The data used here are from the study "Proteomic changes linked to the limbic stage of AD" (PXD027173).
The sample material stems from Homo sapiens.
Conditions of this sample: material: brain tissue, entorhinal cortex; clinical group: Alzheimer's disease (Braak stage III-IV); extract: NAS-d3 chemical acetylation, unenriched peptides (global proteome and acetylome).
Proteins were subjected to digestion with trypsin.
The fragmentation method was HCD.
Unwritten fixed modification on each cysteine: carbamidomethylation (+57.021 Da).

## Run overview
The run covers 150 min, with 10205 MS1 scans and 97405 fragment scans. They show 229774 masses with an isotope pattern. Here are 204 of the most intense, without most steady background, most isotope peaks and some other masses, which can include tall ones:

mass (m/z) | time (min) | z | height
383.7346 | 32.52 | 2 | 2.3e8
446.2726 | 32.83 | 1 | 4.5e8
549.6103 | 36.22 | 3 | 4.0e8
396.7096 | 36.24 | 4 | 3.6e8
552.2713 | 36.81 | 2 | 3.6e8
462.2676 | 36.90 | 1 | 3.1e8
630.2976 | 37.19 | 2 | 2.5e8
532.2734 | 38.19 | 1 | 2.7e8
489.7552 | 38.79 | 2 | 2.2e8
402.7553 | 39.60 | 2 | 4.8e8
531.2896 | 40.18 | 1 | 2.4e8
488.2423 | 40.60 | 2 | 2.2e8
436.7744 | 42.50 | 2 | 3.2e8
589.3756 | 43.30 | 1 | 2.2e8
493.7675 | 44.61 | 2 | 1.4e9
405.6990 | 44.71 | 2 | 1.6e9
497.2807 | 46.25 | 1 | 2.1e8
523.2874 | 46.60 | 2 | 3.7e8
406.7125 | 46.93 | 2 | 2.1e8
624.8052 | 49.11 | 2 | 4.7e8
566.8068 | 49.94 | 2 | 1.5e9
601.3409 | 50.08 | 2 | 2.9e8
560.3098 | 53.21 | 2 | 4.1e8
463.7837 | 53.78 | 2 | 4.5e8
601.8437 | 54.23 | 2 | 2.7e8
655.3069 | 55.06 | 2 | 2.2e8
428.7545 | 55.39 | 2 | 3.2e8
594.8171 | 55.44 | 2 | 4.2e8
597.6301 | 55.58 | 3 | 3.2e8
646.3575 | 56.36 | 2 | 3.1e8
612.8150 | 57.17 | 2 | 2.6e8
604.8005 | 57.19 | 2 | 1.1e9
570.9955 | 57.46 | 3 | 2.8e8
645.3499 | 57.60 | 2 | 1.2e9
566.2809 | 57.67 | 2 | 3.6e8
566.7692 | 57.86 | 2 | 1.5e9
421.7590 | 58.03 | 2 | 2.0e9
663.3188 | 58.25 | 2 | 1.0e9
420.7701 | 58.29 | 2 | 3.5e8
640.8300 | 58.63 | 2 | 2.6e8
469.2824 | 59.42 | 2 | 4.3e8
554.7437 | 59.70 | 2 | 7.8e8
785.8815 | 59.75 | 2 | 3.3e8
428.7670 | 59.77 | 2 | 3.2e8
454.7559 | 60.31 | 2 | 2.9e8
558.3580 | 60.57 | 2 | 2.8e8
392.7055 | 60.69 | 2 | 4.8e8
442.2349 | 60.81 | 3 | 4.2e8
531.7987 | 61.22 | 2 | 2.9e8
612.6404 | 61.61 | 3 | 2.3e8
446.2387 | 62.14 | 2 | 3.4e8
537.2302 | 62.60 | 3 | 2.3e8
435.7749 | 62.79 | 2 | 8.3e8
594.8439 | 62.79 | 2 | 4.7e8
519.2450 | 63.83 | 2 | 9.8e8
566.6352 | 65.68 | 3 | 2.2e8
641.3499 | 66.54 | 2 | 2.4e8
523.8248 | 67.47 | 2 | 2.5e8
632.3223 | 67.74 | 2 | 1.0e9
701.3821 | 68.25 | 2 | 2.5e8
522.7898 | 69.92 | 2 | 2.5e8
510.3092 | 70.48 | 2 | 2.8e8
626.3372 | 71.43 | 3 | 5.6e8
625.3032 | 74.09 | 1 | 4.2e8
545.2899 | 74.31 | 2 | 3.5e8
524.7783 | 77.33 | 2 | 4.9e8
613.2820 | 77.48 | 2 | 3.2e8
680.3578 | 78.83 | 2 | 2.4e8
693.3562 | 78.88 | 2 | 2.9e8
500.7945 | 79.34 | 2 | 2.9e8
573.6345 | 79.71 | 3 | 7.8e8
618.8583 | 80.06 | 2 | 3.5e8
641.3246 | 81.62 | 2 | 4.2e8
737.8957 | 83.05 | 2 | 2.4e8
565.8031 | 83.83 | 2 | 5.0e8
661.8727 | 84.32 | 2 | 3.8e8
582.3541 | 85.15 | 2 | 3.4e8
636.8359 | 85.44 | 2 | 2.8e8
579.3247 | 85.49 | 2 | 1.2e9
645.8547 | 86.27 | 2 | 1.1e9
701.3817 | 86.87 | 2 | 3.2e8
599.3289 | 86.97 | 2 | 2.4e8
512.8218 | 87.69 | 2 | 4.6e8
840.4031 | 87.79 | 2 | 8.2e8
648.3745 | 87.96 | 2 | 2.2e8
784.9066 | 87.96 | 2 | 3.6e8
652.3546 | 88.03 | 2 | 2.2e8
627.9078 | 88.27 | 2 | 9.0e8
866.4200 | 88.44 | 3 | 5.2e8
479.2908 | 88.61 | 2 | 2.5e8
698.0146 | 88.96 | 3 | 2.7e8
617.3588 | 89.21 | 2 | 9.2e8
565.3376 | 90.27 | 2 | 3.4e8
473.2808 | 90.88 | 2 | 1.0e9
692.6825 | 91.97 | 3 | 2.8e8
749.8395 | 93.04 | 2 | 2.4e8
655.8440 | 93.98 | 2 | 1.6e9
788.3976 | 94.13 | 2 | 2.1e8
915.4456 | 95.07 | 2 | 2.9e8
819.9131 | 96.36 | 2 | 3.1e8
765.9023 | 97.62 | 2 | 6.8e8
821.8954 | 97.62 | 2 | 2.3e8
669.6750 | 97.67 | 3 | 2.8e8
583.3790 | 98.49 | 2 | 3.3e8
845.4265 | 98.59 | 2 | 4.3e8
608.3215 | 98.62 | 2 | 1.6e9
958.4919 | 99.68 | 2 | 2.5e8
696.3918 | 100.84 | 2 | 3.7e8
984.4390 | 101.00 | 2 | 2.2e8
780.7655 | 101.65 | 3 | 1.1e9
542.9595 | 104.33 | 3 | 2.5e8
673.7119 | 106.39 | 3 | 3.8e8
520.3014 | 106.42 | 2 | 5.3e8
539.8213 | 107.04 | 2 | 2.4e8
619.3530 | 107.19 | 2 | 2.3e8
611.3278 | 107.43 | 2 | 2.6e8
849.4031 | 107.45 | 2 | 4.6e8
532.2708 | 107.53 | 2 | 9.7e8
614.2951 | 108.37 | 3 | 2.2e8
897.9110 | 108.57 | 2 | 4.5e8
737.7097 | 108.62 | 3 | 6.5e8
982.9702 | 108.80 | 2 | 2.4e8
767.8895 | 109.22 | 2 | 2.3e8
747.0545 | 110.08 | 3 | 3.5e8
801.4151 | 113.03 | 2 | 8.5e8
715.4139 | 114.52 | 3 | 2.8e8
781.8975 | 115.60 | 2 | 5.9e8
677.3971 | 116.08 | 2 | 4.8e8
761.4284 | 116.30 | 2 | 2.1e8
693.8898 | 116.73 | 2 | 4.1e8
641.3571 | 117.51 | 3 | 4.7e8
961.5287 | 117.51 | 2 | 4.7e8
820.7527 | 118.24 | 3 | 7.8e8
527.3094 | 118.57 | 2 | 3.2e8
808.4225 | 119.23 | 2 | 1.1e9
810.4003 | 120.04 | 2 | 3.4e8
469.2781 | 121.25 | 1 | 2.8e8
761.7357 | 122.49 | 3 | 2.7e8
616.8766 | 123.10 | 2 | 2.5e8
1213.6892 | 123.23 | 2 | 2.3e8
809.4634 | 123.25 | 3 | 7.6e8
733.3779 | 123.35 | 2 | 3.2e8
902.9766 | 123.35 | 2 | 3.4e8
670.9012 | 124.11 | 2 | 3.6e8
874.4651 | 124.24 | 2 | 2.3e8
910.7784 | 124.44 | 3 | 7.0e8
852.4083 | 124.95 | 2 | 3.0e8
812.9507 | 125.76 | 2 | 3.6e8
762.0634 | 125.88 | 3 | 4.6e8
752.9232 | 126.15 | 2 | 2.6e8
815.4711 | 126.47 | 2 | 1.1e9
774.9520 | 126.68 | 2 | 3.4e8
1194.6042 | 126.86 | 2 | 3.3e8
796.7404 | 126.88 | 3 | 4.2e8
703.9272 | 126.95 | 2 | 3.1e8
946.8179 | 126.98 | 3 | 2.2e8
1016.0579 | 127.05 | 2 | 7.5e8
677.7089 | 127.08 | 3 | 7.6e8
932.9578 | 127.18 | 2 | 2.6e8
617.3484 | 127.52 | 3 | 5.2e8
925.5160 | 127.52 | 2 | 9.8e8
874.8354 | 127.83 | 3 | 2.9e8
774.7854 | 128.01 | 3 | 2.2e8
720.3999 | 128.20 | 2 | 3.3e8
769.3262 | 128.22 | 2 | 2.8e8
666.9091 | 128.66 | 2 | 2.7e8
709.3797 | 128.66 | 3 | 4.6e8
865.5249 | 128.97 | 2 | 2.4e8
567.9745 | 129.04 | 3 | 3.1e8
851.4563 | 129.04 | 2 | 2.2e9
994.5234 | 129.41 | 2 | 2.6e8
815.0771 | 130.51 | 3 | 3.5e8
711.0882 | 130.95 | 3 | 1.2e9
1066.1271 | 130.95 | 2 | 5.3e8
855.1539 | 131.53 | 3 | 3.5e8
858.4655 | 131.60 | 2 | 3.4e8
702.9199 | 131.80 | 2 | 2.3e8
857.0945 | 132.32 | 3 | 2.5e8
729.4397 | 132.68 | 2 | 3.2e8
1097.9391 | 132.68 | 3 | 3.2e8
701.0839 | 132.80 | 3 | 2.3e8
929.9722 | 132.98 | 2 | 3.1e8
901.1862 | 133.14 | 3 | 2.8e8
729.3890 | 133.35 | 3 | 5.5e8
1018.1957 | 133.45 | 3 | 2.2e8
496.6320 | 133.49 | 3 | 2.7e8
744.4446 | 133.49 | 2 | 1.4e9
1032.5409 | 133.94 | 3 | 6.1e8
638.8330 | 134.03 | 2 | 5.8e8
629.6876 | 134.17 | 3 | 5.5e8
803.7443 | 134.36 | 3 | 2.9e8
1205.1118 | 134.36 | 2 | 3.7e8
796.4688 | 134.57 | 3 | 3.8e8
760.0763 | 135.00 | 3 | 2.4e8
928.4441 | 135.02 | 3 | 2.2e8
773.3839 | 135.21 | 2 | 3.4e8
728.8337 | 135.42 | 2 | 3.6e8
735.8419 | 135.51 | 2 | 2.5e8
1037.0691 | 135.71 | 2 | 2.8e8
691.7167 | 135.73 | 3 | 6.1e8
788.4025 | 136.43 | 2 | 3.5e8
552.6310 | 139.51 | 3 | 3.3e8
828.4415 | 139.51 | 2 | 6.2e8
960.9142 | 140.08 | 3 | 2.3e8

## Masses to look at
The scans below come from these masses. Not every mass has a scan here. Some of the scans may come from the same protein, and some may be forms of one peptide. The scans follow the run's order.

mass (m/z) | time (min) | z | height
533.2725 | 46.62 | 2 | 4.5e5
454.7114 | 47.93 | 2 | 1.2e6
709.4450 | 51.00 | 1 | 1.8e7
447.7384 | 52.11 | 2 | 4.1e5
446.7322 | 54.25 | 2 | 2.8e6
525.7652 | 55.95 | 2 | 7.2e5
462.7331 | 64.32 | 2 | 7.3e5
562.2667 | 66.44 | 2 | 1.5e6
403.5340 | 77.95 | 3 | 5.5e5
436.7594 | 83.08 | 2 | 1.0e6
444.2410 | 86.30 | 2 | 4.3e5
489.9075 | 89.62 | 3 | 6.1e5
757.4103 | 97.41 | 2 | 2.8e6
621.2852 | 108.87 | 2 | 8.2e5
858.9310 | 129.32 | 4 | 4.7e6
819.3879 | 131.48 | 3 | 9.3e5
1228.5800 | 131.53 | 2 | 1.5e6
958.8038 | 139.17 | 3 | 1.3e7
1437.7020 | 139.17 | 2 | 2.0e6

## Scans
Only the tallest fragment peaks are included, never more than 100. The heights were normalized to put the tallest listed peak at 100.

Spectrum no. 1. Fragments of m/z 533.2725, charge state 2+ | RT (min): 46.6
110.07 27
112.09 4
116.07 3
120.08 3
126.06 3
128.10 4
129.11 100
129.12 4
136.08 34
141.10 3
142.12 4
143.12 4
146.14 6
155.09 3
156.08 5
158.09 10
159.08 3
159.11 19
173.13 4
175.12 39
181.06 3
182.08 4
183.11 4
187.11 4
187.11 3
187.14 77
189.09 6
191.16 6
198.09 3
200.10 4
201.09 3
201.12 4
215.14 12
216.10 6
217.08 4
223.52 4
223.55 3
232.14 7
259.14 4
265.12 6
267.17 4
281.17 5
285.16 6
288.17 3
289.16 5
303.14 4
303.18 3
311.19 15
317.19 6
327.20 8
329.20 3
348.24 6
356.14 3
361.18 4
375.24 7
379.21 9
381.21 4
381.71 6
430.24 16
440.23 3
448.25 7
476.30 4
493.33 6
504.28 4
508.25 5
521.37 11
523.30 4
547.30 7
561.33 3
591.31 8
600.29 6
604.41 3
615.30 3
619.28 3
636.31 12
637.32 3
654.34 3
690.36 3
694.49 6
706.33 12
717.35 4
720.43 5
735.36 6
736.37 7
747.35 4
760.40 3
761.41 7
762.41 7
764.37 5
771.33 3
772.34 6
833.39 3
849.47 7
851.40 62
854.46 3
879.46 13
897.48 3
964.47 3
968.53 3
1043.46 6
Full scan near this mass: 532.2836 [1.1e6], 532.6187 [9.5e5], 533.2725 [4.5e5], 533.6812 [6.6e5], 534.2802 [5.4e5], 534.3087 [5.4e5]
Identified fragments: 175.12 -> y1 +R | 232.14 -> y2 +G | 379.21 -> y3 +F | 508.25 -> y4 +E | 636.31 -> y5 +Q | 764.37 -> y6 +Q | 851.40 -> y7 +S | 215.14 -> b2 +TI | 158.09 -> y1-NH3 | 619.28 -> y5-NH3 | 833.39 -> y7-H2O | 187.14 -> a2 | 112.09 -> imm. R-NH3 | 120.08 -> imm. F
Best candidate: TISQQEFGR - 99%

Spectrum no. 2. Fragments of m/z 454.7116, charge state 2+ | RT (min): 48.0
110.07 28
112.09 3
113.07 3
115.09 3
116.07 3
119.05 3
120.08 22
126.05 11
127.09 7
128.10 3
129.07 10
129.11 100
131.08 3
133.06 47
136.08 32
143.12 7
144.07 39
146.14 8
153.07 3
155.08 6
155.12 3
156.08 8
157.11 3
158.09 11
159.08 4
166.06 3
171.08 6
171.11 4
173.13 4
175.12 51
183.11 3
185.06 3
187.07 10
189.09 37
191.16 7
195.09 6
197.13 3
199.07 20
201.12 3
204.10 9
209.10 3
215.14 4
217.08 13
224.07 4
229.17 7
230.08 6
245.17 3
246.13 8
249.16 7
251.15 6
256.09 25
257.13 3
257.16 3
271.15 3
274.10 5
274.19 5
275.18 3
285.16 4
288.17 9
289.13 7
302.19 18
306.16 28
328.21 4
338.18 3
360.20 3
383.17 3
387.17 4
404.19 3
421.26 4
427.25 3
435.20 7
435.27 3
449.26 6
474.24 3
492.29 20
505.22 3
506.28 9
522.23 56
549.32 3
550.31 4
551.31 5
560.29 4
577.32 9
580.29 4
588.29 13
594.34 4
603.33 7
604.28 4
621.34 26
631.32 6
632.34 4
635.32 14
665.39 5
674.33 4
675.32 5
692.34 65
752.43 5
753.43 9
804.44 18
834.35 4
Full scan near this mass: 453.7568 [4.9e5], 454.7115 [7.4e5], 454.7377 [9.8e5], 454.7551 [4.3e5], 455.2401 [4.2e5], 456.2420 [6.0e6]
Identified fragments: 175.12 -> y1 +R | 306.16 -> y2 +M | 435.20 -> y3 +E | 522.23 -> y4 +S | 635.32 -> y5 +L | 692.34 -> y6 +G | 217.08 -> b2 +DT | 274.10 -> b3 +G | 157.11 -> y1-H2O | 158.09 -> y1-NH3 | 289.13 -> y2-NH3 | 674.33 -> y6-H2O | 675.32 -> y6-NH3 | 199.07 -> b2-H2O | 256.09 -> b3-H2O | 189.09 -> a2 | 112.09 -> imm. R-NH3
Best candidate: DTGLSEMR - 99%

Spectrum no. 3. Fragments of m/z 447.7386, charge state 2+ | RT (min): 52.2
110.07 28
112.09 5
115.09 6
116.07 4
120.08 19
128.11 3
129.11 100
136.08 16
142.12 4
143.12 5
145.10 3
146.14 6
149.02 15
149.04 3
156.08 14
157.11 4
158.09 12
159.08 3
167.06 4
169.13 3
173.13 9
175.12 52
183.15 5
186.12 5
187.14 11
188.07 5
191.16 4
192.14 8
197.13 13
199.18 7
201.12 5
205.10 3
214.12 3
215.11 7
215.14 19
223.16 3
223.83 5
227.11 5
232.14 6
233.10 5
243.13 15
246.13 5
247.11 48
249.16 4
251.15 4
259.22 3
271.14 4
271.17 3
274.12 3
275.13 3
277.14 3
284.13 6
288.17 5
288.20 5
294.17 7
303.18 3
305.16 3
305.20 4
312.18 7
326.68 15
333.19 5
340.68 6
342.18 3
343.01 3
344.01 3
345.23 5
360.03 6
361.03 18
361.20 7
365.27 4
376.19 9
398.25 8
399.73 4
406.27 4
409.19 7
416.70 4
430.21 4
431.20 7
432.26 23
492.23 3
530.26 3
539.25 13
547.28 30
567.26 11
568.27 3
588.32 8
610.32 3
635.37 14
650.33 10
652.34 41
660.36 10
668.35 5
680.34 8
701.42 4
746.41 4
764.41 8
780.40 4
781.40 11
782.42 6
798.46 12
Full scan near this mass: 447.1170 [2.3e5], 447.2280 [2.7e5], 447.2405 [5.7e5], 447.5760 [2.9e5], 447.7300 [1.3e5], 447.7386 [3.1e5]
Identified fragments: 175.12 -> y1 +R | 376.19 -> y3 +SN | 539.25 -> y4 +Y | 652.34 -> y5 +L | 326.68 -> y5 2+ | 781.40 -> y6 +E | 243.13 -> b2 +LE | 157.11 -> y1-H2O | 158.09 -> y1-NH3 | 215.14 -> a2 | 112.09 -> imm. R-NH3 | 136.08 -> imm. Y
Best candidate: LELYSNR - 60%

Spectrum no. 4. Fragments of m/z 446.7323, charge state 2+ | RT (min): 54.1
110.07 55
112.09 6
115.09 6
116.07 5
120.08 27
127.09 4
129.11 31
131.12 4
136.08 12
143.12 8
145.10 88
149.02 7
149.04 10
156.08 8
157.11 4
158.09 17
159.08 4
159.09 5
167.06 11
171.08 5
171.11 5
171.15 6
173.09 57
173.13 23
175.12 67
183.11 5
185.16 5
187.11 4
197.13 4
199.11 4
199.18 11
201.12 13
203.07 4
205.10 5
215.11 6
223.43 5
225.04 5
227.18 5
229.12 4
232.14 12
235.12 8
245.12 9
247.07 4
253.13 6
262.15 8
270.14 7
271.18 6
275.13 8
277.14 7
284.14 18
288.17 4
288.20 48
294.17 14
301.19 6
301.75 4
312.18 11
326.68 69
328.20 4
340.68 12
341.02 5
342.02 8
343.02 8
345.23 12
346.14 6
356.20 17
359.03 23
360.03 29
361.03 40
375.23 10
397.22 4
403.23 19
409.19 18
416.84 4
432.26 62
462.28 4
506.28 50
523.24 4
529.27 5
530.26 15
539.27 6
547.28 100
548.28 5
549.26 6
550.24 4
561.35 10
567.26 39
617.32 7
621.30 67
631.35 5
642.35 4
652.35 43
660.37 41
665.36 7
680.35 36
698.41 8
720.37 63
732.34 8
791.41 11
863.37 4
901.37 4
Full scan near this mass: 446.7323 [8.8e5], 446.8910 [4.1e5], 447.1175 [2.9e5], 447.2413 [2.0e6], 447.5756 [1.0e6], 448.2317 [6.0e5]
Identified fragments: 175.12 -> y1 +R | 262.15 -> y2 +S | 375.23 -> y3 +I | 506.28 -> y4 +M | 621.30 -> y5 +D | 720.37 -> y6 +V | 791.41 -> y7 +A | 173.09 -> b2 +TA | 157.11 -> y1-H2O | 158.09 -> y1-NH3 | 245.12 -> y2-NH3 | 145.10 -> a2 | 346.14 -> internal-VDM | 112.09 -> imm. R-NH3
Best candidate: TAVDMISR - 99%

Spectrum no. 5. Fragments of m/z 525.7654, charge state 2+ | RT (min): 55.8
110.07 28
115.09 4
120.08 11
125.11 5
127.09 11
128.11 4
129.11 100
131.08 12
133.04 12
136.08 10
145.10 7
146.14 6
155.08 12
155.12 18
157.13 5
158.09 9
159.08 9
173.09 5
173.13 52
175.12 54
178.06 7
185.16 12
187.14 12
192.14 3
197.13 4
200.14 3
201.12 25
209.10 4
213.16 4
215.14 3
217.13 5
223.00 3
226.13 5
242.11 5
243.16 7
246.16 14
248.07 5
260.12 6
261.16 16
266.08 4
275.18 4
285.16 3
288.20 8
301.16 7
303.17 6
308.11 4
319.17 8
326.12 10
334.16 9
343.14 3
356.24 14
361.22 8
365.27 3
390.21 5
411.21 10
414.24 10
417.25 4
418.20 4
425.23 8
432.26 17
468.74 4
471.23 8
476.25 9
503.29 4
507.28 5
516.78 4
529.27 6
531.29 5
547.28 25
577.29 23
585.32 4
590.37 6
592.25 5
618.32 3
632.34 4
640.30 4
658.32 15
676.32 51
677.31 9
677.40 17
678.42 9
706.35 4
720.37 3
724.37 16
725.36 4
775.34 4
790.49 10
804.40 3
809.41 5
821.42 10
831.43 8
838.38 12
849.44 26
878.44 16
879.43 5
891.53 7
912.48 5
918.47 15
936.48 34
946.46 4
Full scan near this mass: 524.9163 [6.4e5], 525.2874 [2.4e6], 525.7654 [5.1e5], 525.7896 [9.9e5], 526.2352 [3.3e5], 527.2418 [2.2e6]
Identified fragments: 175.12 -> y1 +R | 361.22 -> y3 +SV | 476.25 -> y4 +D | 577.29 -> y5 +T | 724.37 -> y6 +F | 821.42 -> y7 +P | 411.21 -> y7 2+ | 878.44 -> y8 +G | 173.09 -> b2 +AT | 158.09 -> y1-NH3 | 706.35 -> y6-H2O | 804.40 -> y7-NH3 | 155.08 -> b2-H2O | 145.10 -> a2 | 120.08 -> imm. F
Best candidate: ATGPFTDSVR - 99%

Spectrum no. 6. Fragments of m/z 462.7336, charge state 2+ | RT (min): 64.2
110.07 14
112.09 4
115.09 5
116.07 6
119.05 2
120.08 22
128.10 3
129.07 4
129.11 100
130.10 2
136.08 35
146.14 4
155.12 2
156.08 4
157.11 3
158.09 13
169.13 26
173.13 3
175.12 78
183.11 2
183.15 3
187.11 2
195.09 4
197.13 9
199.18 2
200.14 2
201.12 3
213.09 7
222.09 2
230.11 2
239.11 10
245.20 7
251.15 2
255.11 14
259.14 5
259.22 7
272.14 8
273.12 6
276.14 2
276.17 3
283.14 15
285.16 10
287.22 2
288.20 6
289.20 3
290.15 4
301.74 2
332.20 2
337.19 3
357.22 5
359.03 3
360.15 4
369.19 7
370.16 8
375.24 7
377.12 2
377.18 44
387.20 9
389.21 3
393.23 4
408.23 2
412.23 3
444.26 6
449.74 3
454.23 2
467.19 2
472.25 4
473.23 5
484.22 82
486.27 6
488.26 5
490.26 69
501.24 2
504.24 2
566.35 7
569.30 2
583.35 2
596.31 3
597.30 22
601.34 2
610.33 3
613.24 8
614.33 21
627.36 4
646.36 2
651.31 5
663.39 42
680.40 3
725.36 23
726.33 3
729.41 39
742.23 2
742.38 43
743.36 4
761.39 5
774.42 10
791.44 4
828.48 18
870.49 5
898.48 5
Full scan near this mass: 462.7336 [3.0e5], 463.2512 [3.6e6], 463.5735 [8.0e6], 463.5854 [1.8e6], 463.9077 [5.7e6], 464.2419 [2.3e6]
Identified fragments: 175.12 -> y1 +R | 290.15 -> y2 +D | 387.20 -> y3 +P | 486.27 -> y4 +V | 614.33 -> y5 +Q | 761.39 -> y6 +F | 157.11 -> y1-H2O | 158.09 -> y1-NH3 | 272.14 -> y2-H2O | 273.12 -> y2-NH3 | 369.19 -> y3-H2O | 596.31 -> y5-H2O | 597.30 -> y5-NH3 | 283.14 -> a2 | 112.09 -> imm. R-NH3 | 120.08 -> imm. F | 136.08 -> imm. Y
Best candidate: YFQVPDR - 99%

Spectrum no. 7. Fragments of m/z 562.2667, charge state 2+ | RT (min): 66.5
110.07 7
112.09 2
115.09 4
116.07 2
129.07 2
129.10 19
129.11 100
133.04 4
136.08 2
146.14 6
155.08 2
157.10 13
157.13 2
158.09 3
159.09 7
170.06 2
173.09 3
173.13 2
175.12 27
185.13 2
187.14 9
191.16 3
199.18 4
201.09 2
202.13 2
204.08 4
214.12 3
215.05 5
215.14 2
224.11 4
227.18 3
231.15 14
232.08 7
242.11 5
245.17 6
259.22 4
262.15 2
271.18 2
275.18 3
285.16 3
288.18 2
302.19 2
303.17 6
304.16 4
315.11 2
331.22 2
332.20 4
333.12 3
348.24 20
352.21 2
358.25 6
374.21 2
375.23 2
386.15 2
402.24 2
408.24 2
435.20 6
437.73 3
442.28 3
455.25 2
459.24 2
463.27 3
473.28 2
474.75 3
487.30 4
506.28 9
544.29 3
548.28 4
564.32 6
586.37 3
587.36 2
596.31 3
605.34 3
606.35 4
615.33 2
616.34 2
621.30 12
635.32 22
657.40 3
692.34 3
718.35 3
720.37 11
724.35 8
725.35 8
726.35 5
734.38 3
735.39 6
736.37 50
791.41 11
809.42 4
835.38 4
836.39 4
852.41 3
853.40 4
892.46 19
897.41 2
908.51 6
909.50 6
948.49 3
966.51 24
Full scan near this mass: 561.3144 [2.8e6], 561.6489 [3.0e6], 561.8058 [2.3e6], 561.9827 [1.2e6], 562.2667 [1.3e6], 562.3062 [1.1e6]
Compared with scan 4, the neutral mass is about 231.07 Da heavier. Shared peaks include scan 4's y1, y2, y3, y4, y5, y6 and y7.
Identified fragments: 175.12 -> y1 +R | 262.15 -> y2 +S | 375.23 -> y3 +I | 506.28 -> y4 +M | 621.30 -> y5 +D | 720.37 -> y6 +V | 791.41 -> y7 +A | 892.46 -> y8 +T | 232.08 -> b2 +AC | 333.12 -> b3 +T | 158.09 -> y1-NH3 | 437.73 -> y8-H2O 2+ | 315.11 -> b3-H2O | 386.15 -> b4-H2O | 204.08 -> a2 | 112.09 -> imm. R-NH3 | 133.04 -> imm. C(cam)
Best candidate: ACTAVDMISR - 99%

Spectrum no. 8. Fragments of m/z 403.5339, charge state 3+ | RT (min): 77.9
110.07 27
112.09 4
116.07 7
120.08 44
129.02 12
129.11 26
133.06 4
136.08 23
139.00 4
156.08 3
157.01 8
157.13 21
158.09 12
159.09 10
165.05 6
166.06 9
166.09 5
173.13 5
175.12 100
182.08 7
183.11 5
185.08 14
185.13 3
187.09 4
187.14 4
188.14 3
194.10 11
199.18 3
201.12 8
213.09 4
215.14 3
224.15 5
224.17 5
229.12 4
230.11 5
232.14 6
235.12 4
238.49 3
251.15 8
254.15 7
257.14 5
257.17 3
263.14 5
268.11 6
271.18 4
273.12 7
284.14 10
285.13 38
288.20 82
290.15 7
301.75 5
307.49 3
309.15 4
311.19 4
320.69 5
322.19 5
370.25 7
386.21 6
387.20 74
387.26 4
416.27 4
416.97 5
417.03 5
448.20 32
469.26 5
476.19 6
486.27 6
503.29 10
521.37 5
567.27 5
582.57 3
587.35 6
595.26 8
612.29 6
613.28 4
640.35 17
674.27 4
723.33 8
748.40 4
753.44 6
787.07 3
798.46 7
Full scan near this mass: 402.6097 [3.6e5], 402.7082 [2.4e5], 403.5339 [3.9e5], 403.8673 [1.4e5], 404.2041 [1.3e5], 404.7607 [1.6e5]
Compared with scan 6, this peptide measures about 284.13 Da heavier. The peaks in common include that scan's y1, y2, y3 and y4.
Identified fragments: 175.12 -> y1 +R | 290.15 -> y2 +D | 387.20 -> y3 +P | 194.10 -> y3 2+ | 486.27 -> y4 +V | 285.13 -> b2 +FH | 448.20 -> b3 +Y | 595.26 -> b4 +F | 723.33 -> b5 +Q | 158.09 -> y1-NH3 | 273.12 -> y2-NH3 | 257.14 -> a2 | 213.09 -> internal-PD | 110.07 -> imm. H | 112.09 -> imm. R-NH3 | 120.08 -> imm. F | 136.08 -> imm. Y
Best candidate: FHYFQVPDR - 99%

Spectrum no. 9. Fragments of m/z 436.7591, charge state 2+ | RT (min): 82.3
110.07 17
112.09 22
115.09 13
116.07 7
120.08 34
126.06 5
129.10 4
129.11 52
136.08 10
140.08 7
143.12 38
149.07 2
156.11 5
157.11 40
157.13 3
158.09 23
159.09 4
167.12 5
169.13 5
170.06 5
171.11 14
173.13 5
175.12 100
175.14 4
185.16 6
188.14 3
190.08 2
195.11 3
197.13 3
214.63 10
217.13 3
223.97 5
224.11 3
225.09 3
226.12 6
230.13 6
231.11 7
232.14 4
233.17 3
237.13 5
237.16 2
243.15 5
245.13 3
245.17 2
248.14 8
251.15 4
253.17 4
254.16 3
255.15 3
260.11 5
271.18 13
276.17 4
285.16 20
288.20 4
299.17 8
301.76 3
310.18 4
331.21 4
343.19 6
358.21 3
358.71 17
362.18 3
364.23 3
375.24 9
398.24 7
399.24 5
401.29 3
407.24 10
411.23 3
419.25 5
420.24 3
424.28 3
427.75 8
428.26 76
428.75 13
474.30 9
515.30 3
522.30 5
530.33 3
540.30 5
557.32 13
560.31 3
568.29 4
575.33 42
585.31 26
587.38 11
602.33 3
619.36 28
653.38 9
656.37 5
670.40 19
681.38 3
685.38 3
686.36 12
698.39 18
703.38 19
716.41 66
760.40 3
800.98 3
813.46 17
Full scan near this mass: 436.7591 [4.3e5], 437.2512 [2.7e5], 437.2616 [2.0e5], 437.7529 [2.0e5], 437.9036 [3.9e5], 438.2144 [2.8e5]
Identified fragments: 175.12 -> y1 +R | 288.20 -> y2 +L | 522.30 -> y4 +SF | 619.36 -> y5 +P | 310.18 -> y5 2+ | 716.41 -> y6 +P | 358.71 -> y6 2+ | 254.16 -> b2 +RP | 585.31 -> b5 +PSF | 698.39 -> b6 +L | 157.11 -> y1-H2O | 158.09 -> y1-NH3 | 271.18 -> y2-NH3 | 602.33 -> y5-NH3 | 237.13 -> b2-NH3 | 420.24 -> b4-H2O | 568.29 -> b5-NH3 | 681.38 -> b6-NH3 | 557.32 -> a5 | 670.40 -> a6 | 427.75 -> precursor-H2O 2+ | 112.09 -> imm. R-NH3 | 120.08 -> imm. F
Best candidate: RPPSFLR - 95%

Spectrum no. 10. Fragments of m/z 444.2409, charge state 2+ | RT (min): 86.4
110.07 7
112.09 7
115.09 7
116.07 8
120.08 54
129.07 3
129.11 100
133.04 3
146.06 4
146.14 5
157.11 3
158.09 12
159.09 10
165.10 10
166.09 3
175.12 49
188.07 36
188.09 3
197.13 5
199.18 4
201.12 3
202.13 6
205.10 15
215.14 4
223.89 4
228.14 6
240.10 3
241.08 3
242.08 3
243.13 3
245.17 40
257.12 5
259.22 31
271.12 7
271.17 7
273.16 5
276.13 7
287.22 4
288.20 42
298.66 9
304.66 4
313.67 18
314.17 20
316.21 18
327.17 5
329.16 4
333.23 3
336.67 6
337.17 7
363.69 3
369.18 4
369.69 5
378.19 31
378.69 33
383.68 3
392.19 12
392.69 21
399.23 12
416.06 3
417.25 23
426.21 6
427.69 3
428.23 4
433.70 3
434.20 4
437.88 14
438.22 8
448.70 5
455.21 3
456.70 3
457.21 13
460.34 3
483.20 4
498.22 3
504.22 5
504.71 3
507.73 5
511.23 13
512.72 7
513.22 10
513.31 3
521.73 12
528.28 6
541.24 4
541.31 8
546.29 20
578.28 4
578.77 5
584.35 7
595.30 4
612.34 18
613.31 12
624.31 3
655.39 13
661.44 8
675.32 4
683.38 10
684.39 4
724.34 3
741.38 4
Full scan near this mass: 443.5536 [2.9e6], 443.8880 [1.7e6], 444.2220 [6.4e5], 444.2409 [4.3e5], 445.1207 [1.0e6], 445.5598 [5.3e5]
Identified fragments: 205.10 -> y1 +W | 276.13 -> y2 +A | 329.16 -> b3 +RGD | 428.23 -> b4 +V | 541.31 -> b5 +L | 612.34 -> b6 +A | 683.38 -> b7 +A | 584.35 -> a6 | 655.39 -> a7 | 112.09 -> imm. R-NH3 | 159.09 -> imm. W
Best candidate: RGDVLAAW - 55%

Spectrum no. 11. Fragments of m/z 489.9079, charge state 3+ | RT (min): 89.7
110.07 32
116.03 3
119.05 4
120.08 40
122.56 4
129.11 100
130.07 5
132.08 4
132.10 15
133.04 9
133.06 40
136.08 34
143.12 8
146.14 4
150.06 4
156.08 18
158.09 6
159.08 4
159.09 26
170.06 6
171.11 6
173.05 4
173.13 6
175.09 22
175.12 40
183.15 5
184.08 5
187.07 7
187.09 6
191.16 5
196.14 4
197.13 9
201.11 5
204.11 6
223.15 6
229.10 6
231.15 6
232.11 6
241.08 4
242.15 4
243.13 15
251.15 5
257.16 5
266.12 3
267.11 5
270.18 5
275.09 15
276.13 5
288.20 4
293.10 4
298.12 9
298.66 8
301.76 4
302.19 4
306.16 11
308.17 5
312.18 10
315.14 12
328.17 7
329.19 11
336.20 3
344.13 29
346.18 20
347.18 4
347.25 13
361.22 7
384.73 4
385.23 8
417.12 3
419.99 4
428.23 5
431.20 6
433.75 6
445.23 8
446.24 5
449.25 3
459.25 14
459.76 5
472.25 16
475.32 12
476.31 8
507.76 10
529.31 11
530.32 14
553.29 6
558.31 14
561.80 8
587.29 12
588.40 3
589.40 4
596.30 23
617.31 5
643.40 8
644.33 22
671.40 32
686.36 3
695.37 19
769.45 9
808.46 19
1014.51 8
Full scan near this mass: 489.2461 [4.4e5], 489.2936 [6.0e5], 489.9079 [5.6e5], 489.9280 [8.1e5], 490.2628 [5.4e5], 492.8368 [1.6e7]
Identified fragments: 133.06 -> y1 +N | 251.15 -> b2 +HI | 308.17 -> b3 +G | 445.23 -> b4 +H | 558.31 -> b5 +L | 671.40 -> b6 +L | 336.20 -> b6 2+ | 384.73 -> b7 2+ +P | 1014.51 -> b9 +MD | 507.76 -> b9 2+ | 116.03 -> y1-NH3 | 187.07 -> y2-NH3 | 223.15 -> a2 | 530.32 -> a5 | 643.40 -> a6 | 110.07 -> imm. H | 136.08 -> imm. Y
Best candidate: HIGHLLPMDYSAN - 99%

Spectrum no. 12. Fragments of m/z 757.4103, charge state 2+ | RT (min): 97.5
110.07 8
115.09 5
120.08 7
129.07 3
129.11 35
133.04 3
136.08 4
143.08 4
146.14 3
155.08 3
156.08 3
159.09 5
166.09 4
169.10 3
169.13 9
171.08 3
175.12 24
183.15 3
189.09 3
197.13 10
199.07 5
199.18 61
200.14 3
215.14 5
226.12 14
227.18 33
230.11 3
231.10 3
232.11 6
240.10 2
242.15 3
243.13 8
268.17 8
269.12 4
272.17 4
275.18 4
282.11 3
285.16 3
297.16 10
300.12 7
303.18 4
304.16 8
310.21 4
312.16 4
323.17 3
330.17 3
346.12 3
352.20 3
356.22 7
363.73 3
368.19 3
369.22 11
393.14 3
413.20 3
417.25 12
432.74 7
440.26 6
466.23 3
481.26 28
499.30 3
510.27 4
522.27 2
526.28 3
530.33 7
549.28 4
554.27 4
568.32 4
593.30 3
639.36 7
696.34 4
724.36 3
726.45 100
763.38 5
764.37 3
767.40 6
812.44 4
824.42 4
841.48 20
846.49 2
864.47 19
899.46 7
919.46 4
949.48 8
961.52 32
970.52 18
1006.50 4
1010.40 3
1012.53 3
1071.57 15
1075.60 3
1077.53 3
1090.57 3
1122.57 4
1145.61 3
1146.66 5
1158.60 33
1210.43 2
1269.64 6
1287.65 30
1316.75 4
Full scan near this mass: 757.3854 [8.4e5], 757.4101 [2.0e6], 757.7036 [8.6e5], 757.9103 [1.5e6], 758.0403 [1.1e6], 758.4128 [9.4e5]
Identified fragments: 175.12 -> y1 +R | 304.16 -> y2 +E | 417.25 -> y3 +I | 530.33 -> y4 +I | 726.45 -> y6 +PV | 363.73 -> y6 2+ | 841.48 -> y7 +D | 970.52 -> y8 +E | 1071.57 -> y9 +T | 1158.60 -> y10 +S | 1287.65 -> y11 +E | 227.18 -> b2 +LL | 356.22 -> b3 +E | 1269.64 -> y11-H2O | 526.28 -> b5-H2O | 199.18 -> a2 | 169.13 -> internal-PV-CO | 171.08 -> internal-ST-H2O | 189.09 -> internal-ST | 197.13 -> internal-PV | 215.14 -> internal-LE-CO | 231.10 -> internal-TE | 243.13 -> internal-LE | 310.21 -> internal-PVI | 312.16 -> internal-DPV | 330.17 -> internal-LES | 346.12 -> internal-TED
Best candidate: LLESTEDPVIIER - 99%

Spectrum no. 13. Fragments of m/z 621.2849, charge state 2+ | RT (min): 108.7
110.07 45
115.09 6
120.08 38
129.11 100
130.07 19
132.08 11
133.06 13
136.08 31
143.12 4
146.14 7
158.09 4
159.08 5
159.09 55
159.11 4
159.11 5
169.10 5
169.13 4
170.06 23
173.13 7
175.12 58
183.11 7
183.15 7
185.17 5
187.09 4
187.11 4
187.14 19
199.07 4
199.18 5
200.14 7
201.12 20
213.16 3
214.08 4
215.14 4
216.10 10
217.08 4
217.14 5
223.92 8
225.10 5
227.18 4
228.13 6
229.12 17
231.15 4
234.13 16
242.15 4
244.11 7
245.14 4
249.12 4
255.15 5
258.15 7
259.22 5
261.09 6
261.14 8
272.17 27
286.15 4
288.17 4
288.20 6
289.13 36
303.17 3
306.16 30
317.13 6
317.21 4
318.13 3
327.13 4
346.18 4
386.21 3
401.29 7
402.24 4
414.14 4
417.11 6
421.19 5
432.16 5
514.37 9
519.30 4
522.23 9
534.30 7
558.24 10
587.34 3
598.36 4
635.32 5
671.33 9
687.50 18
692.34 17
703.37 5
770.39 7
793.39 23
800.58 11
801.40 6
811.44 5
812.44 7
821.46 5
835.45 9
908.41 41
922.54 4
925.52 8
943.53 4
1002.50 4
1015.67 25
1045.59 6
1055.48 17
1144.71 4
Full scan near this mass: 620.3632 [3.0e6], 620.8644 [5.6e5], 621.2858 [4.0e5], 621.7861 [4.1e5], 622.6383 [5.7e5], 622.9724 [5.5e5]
Compared with scan 2, this peptide measures about 333.15 Da heavier. Shared peaks include scan 2's y1, y2, y4, y5 and y6.
Identified fragments: 175.12 -> y1 +R | 306.16 -> y2 +M | 522.23 -> y4 +SE | 635.32 -> y5 +L | 692.34 -> y6 +G | 793.39 -> y7 +T | 908.41 -> y8 +D | 1055.48 -> y9 +F | 158.09 -> y1-NH3 | 289.13 -> y2-NH3 | 421.19 -> a3 | 258.15 -> internal-GLS | 120.08 -> imm. F | 159.09 -> imm. W
Best candidate: WFDTGLSEMR - 99%

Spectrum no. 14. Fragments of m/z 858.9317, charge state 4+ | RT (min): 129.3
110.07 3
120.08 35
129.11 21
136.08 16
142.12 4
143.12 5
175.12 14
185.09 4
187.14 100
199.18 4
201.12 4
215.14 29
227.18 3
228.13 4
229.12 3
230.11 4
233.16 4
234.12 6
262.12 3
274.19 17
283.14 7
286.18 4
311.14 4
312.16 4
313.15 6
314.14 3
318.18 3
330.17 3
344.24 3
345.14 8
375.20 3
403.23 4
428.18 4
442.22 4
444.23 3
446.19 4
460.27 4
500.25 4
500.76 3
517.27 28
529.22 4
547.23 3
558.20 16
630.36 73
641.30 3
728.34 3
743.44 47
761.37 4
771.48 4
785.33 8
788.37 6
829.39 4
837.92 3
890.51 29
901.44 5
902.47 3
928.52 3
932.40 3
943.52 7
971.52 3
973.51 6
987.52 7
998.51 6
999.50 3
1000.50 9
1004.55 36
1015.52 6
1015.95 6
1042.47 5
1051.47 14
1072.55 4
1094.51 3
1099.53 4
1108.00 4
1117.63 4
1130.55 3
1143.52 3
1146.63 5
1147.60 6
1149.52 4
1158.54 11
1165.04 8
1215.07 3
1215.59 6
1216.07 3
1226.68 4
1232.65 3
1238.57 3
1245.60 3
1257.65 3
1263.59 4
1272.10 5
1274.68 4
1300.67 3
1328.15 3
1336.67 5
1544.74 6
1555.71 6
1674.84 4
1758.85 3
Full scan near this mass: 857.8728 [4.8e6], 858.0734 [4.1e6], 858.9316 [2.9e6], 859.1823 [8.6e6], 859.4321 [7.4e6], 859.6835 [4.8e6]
Identified fragments: 175.12 -> y1 +R | 274.19 -> y2 +V | 403.23 -> y3 +E | 517.27 -> y4 +N | 630.36 -> y5 +L | 743.44 -> y6 +I | 890.51 -> y7 +F | 1004.55 -> y8 +N | 1117.63 -> y9 +I | 1232.65 -> y10 +D | 1674.84 -> y14 | 837.92 -> y14 2+ | 1130.55 -> y19 2+ | 1336.67 -> y23 2+ | 215.14 -> b2 +TI | 286.18 -> b3 +A | 761.37 -> b8 | 1758.85 -> b17 | 1158.54 -> b22 2+ | 1215.07 -> b23 2+ +I | 1272.10 -> b24 2+ +N | 500.25 -> y4-NH3 | 987.52 -> y8-NH3 | 829.39 -> y14-NH3 2+ | 1328.15 -> y23-NH3 2+ | 1149.52 -> b22-H2O 2+ | 1263.59 -> b24-NH3 2+ | 187.14 -> a2 | 185.09 -> internal-PS | 199.18 -> internal-IL-CO | 201.12 -> internal-VT | 227.18 -> internal-IL | 228.13 -> internal-IN | 229.12 -> internal-DI | 230.11 -> internal-AGT | 234.12 -> internal-NF-CO | 262.12 -> internal-NF | 314.14 -> internal-DTP | 375.20 -> internal-INF | 558.20 -> internal-PSEED | 110.07 -> imm. H | 120.08 -> imm. F
Best candidate: TIAGTTDTPTDVTHHPIPSEEDINFILNEVR - 99%

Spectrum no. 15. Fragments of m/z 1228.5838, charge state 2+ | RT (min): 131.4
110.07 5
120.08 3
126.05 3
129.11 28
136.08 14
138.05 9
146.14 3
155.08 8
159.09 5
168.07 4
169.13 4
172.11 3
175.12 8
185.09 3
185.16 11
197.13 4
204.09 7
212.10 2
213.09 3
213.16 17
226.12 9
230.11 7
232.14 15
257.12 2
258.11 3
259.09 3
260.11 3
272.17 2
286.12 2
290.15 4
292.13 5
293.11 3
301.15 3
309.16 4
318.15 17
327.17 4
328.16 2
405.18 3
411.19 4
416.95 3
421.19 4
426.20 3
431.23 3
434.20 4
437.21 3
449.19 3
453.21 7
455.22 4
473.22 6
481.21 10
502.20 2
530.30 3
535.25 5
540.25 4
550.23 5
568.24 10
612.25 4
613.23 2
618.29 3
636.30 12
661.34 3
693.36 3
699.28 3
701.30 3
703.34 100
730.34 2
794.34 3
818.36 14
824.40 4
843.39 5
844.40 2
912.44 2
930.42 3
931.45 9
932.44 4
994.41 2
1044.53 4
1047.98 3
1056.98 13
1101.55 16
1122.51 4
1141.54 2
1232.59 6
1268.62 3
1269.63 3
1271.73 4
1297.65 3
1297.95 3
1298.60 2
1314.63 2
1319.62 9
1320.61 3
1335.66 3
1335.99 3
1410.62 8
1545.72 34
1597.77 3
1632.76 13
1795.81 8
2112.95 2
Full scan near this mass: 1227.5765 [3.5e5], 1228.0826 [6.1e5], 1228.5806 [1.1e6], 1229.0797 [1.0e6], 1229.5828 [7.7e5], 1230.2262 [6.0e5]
Identified fragments: 175.12 -> y1 +R | 232.14 -> y2 +G | 434.20 -> y4 +SD | 535.25 -> y5 +T | 703.34 -> y7 +PA | 818.36 -> y8 +D | 931.45 -> y9 +L | 1044.53 -> y10 +L | 1101.55 -> y11 +G | 1232.59 -> y12 +M | 1319.62 -> y13 +S | 1545.72 -> y15 +PE | 1632.76 -> y16 +S | 1795.81 -> y17 +Y | 2112.95 -> y20 +PGY | 1056.98 -> y20 2+ | 1122.51 -> y21 2+ +M | 213.16 -> b2 +IV | 661.34 -> b6 | 824.40 -> b7 +Y | 1047.98 -> y20-H2O 2+ | 185.16 -> a2 | 155.08 -> internal-PG | 185.09 -> internal-SP | 213.09 -> internal-DP | 286.12 -> internal-MPG | 318.15 -> internal-PGY | 449.19 -> internal-MPGY | 481.21 -> internal-PGYY | 568.24 -> internal-PGYYS | 136.08 -> imm. Y
Best candidate: IVMPGYYSPESMGLLDPATSDGR - 99%

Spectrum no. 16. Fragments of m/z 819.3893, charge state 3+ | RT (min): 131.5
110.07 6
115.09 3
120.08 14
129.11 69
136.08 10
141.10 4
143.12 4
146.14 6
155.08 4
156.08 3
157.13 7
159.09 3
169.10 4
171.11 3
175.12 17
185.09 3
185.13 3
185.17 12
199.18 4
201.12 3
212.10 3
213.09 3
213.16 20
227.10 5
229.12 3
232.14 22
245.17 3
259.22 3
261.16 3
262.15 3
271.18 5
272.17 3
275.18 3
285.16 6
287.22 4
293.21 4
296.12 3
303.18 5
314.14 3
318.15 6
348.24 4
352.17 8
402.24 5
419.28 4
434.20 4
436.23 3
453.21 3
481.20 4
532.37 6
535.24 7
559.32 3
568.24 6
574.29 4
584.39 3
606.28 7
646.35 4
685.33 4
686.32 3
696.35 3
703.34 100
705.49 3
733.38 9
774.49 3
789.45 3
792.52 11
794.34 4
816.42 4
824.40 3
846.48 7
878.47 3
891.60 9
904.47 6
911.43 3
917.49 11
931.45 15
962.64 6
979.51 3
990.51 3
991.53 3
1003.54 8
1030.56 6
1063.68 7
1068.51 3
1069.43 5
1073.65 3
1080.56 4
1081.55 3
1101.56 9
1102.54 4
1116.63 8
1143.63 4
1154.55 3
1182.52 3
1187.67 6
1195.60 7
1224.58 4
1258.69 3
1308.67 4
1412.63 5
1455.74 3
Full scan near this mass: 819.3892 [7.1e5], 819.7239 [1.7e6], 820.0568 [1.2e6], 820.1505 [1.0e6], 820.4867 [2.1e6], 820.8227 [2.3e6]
Same neutral mass as scan 15, in a different charge state and at about the same time. Shared peaks include scan 15's b7, y1, y2, y4, y5, y7, y9 and y11.
Identified fragments: 175.12 -> y1 +R | 232.14 -> y2 +G | 434.20 -> y4 +SD | 535.24 -> y5 +T | 606.28 -> y6 +A | 703.34 -> y7 +P | 352.17 -> y7 2+ | 931.45 -> y9 +LD | 1101.56 -> y11 +GL | 213.16 -> b2 +IV | 824.40 -> b7 | 911.43 -> b8 +S | 1412.63 -> b13 | 685.33 -> y7-H2O | 686.32 -> y7-NH3 | 185.17 -> a2 | 296.12 -> internal-SPE-H2O | 314.14 -> internal-SPE | 318.15 -> internal-PGY | 481.20 -> internal-PGYY | 568.24 -> internal-PGYYS | 136.08 -> imm. Y
Best candidate: IVMPGYYSPESMGLLDPATSDGR - 95%

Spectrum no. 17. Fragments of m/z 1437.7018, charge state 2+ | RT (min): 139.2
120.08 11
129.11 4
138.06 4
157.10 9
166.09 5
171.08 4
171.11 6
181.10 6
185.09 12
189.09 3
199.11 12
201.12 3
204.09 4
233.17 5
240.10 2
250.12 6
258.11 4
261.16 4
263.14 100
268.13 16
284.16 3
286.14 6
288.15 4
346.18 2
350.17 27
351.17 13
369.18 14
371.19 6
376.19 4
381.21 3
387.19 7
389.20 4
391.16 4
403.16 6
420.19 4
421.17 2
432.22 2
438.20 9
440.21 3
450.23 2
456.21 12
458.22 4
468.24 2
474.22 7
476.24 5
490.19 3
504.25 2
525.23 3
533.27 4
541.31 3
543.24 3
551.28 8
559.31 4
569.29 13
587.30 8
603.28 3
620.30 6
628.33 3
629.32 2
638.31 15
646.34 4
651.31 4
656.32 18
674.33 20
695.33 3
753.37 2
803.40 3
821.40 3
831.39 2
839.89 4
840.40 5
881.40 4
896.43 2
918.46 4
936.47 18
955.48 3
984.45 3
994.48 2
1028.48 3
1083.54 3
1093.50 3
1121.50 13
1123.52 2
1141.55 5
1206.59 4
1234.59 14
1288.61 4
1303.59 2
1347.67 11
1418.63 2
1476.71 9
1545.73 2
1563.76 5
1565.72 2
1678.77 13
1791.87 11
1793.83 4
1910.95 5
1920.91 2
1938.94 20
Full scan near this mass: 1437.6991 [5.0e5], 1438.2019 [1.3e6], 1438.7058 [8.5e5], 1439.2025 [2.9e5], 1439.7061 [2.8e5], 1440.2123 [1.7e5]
Identified fragments: 166.09 -> y1 +F | 263.14 -> y2 +P | 350.17 -> y3 +S | 936.47 -> y9 | 1083.54 -> y10 +F | 261.16 -> b2 +LF | 376.19 -> b3 +D | 504.25 -> b4 +Q | 651.31 -> b5 +F | 984.45 -> b8 +FGE | 1121.50 -> b9 +H | 1234.59 -> b10 +L | 1347.67 -> b11 +L | 1476.71 -> b12 +E | 1563.76 -> b13 +S | 1678.77 -> b14 +D | 839.89 -> b14 2+ | 1791.87 -> b15 +L | 896.43 -> b15 2+ | 1938.94 -> b16 +F | 821.40 -> y8-H2O | 918.46 -> y9-H2O | 1545.73 -> b13-H2O | 1920.91 -> b16-H2O | 233.17 -> a2 | 1093.50 -> a9 | 1206.59 -> a10 | 157.10 -> internal-SP-CO | 171.08 -> internal-TS-H2O | 171.11 -> internal-PT-CO | 181.10 -> internal-PT-H2O | 185.09 -> internal-SP | 189.09 -> internal-TS | 199.11 -> internal-PT | 201.12 -> internal-SL | 268.13 -> internal-PTS-H2O | 286.14 -> internal-PTS | 288.15 -> internal-SLS | 346.18 -> internal-FPT | 387.19 -> internal-PTST | 389.20 -> internal-STSL | 391.16 -> internal-FDQ | 474.22 -> internal-PTSTS | 587.30 -> internal-PTSTSL | 120.08 -> imm. F
Best candidate: LFDQFFGEHLLESDLFPTSTSLSPF - 99%

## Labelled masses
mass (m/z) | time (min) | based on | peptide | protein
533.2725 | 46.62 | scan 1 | TISQQEFGR | PSMD4
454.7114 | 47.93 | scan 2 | DTGLSEMR | CRYAB
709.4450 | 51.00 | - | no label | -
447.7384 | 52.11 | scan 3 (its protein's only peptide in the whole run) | LELYSNR (uncertain) | TM9SF4, if the peptide is right (rests on one peptide)
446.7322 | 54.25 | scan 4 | TAVDMISR | GPD2
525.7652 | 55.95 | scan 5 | ATGPFTDSVR | GPD2
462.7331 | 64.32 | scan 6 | YFQVPDR | NAGK
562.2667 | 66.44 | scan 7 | ACTAVDMISR | GPD2
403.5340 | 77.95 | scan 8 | FHYFQVPDR | NAGK
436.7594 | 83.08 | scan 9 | RPPSFLR | CRYAB
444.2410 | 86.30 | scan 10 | RGDVLAAW (uncertain) | GPD2, if the peptide is right
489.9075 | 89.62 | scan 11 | HIGHLLPMDYSAN | NAGK
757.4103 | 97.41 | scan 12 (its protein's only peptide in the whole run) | LLESTEDPVIIER | ARMC10 (or a close relative) (rests on one peptide)
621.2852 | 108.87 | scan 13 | WFDTGLSEMR | CRYAB
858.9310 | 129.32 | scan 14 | TIAGTTDTPTDVTHHPIPSEEDINFILNEVR | GPD2
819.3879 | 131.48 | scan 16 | IVMPGYYSPESMGLLDPATSDGR | GPD2
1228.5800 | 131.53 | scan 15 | IVMPGYYSPESMGLLDPATSDGR | GPD2
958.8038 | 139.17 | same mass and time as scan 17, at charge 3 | LFDQFFGEHLLESDLFPTSTSLSPF | CRYAB
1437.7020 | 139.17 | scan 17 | LFDQFFGEHLLESDLFPTSTSLSPF | CRYAB

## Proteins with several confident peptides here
- Scans 2, 9, 13 and 17: 4 peptides of Alpha-crystallin B chain (CRYAB, P02511). These scans cover residues 23-47, 50-56 and 60-69 of its 175 residues.
- Scans 4, 5, 7, 14, 15 and 16: 5 peptides of Glycerol-3-phosphate dehydrogenase, mitochondrial (GPD2, P43304). These scans cover residues 289-298, 317-339, 350-380 and 545-554 of its 727 residues. Scan 10 may belong here too.
- Scans 6, 8 and 11: 3 peptides of N-acetyl-D-glucosamine kinase (NAGK, Q9UJ70). These scans cover residues 189-197 and 322-334 of its 344 residues.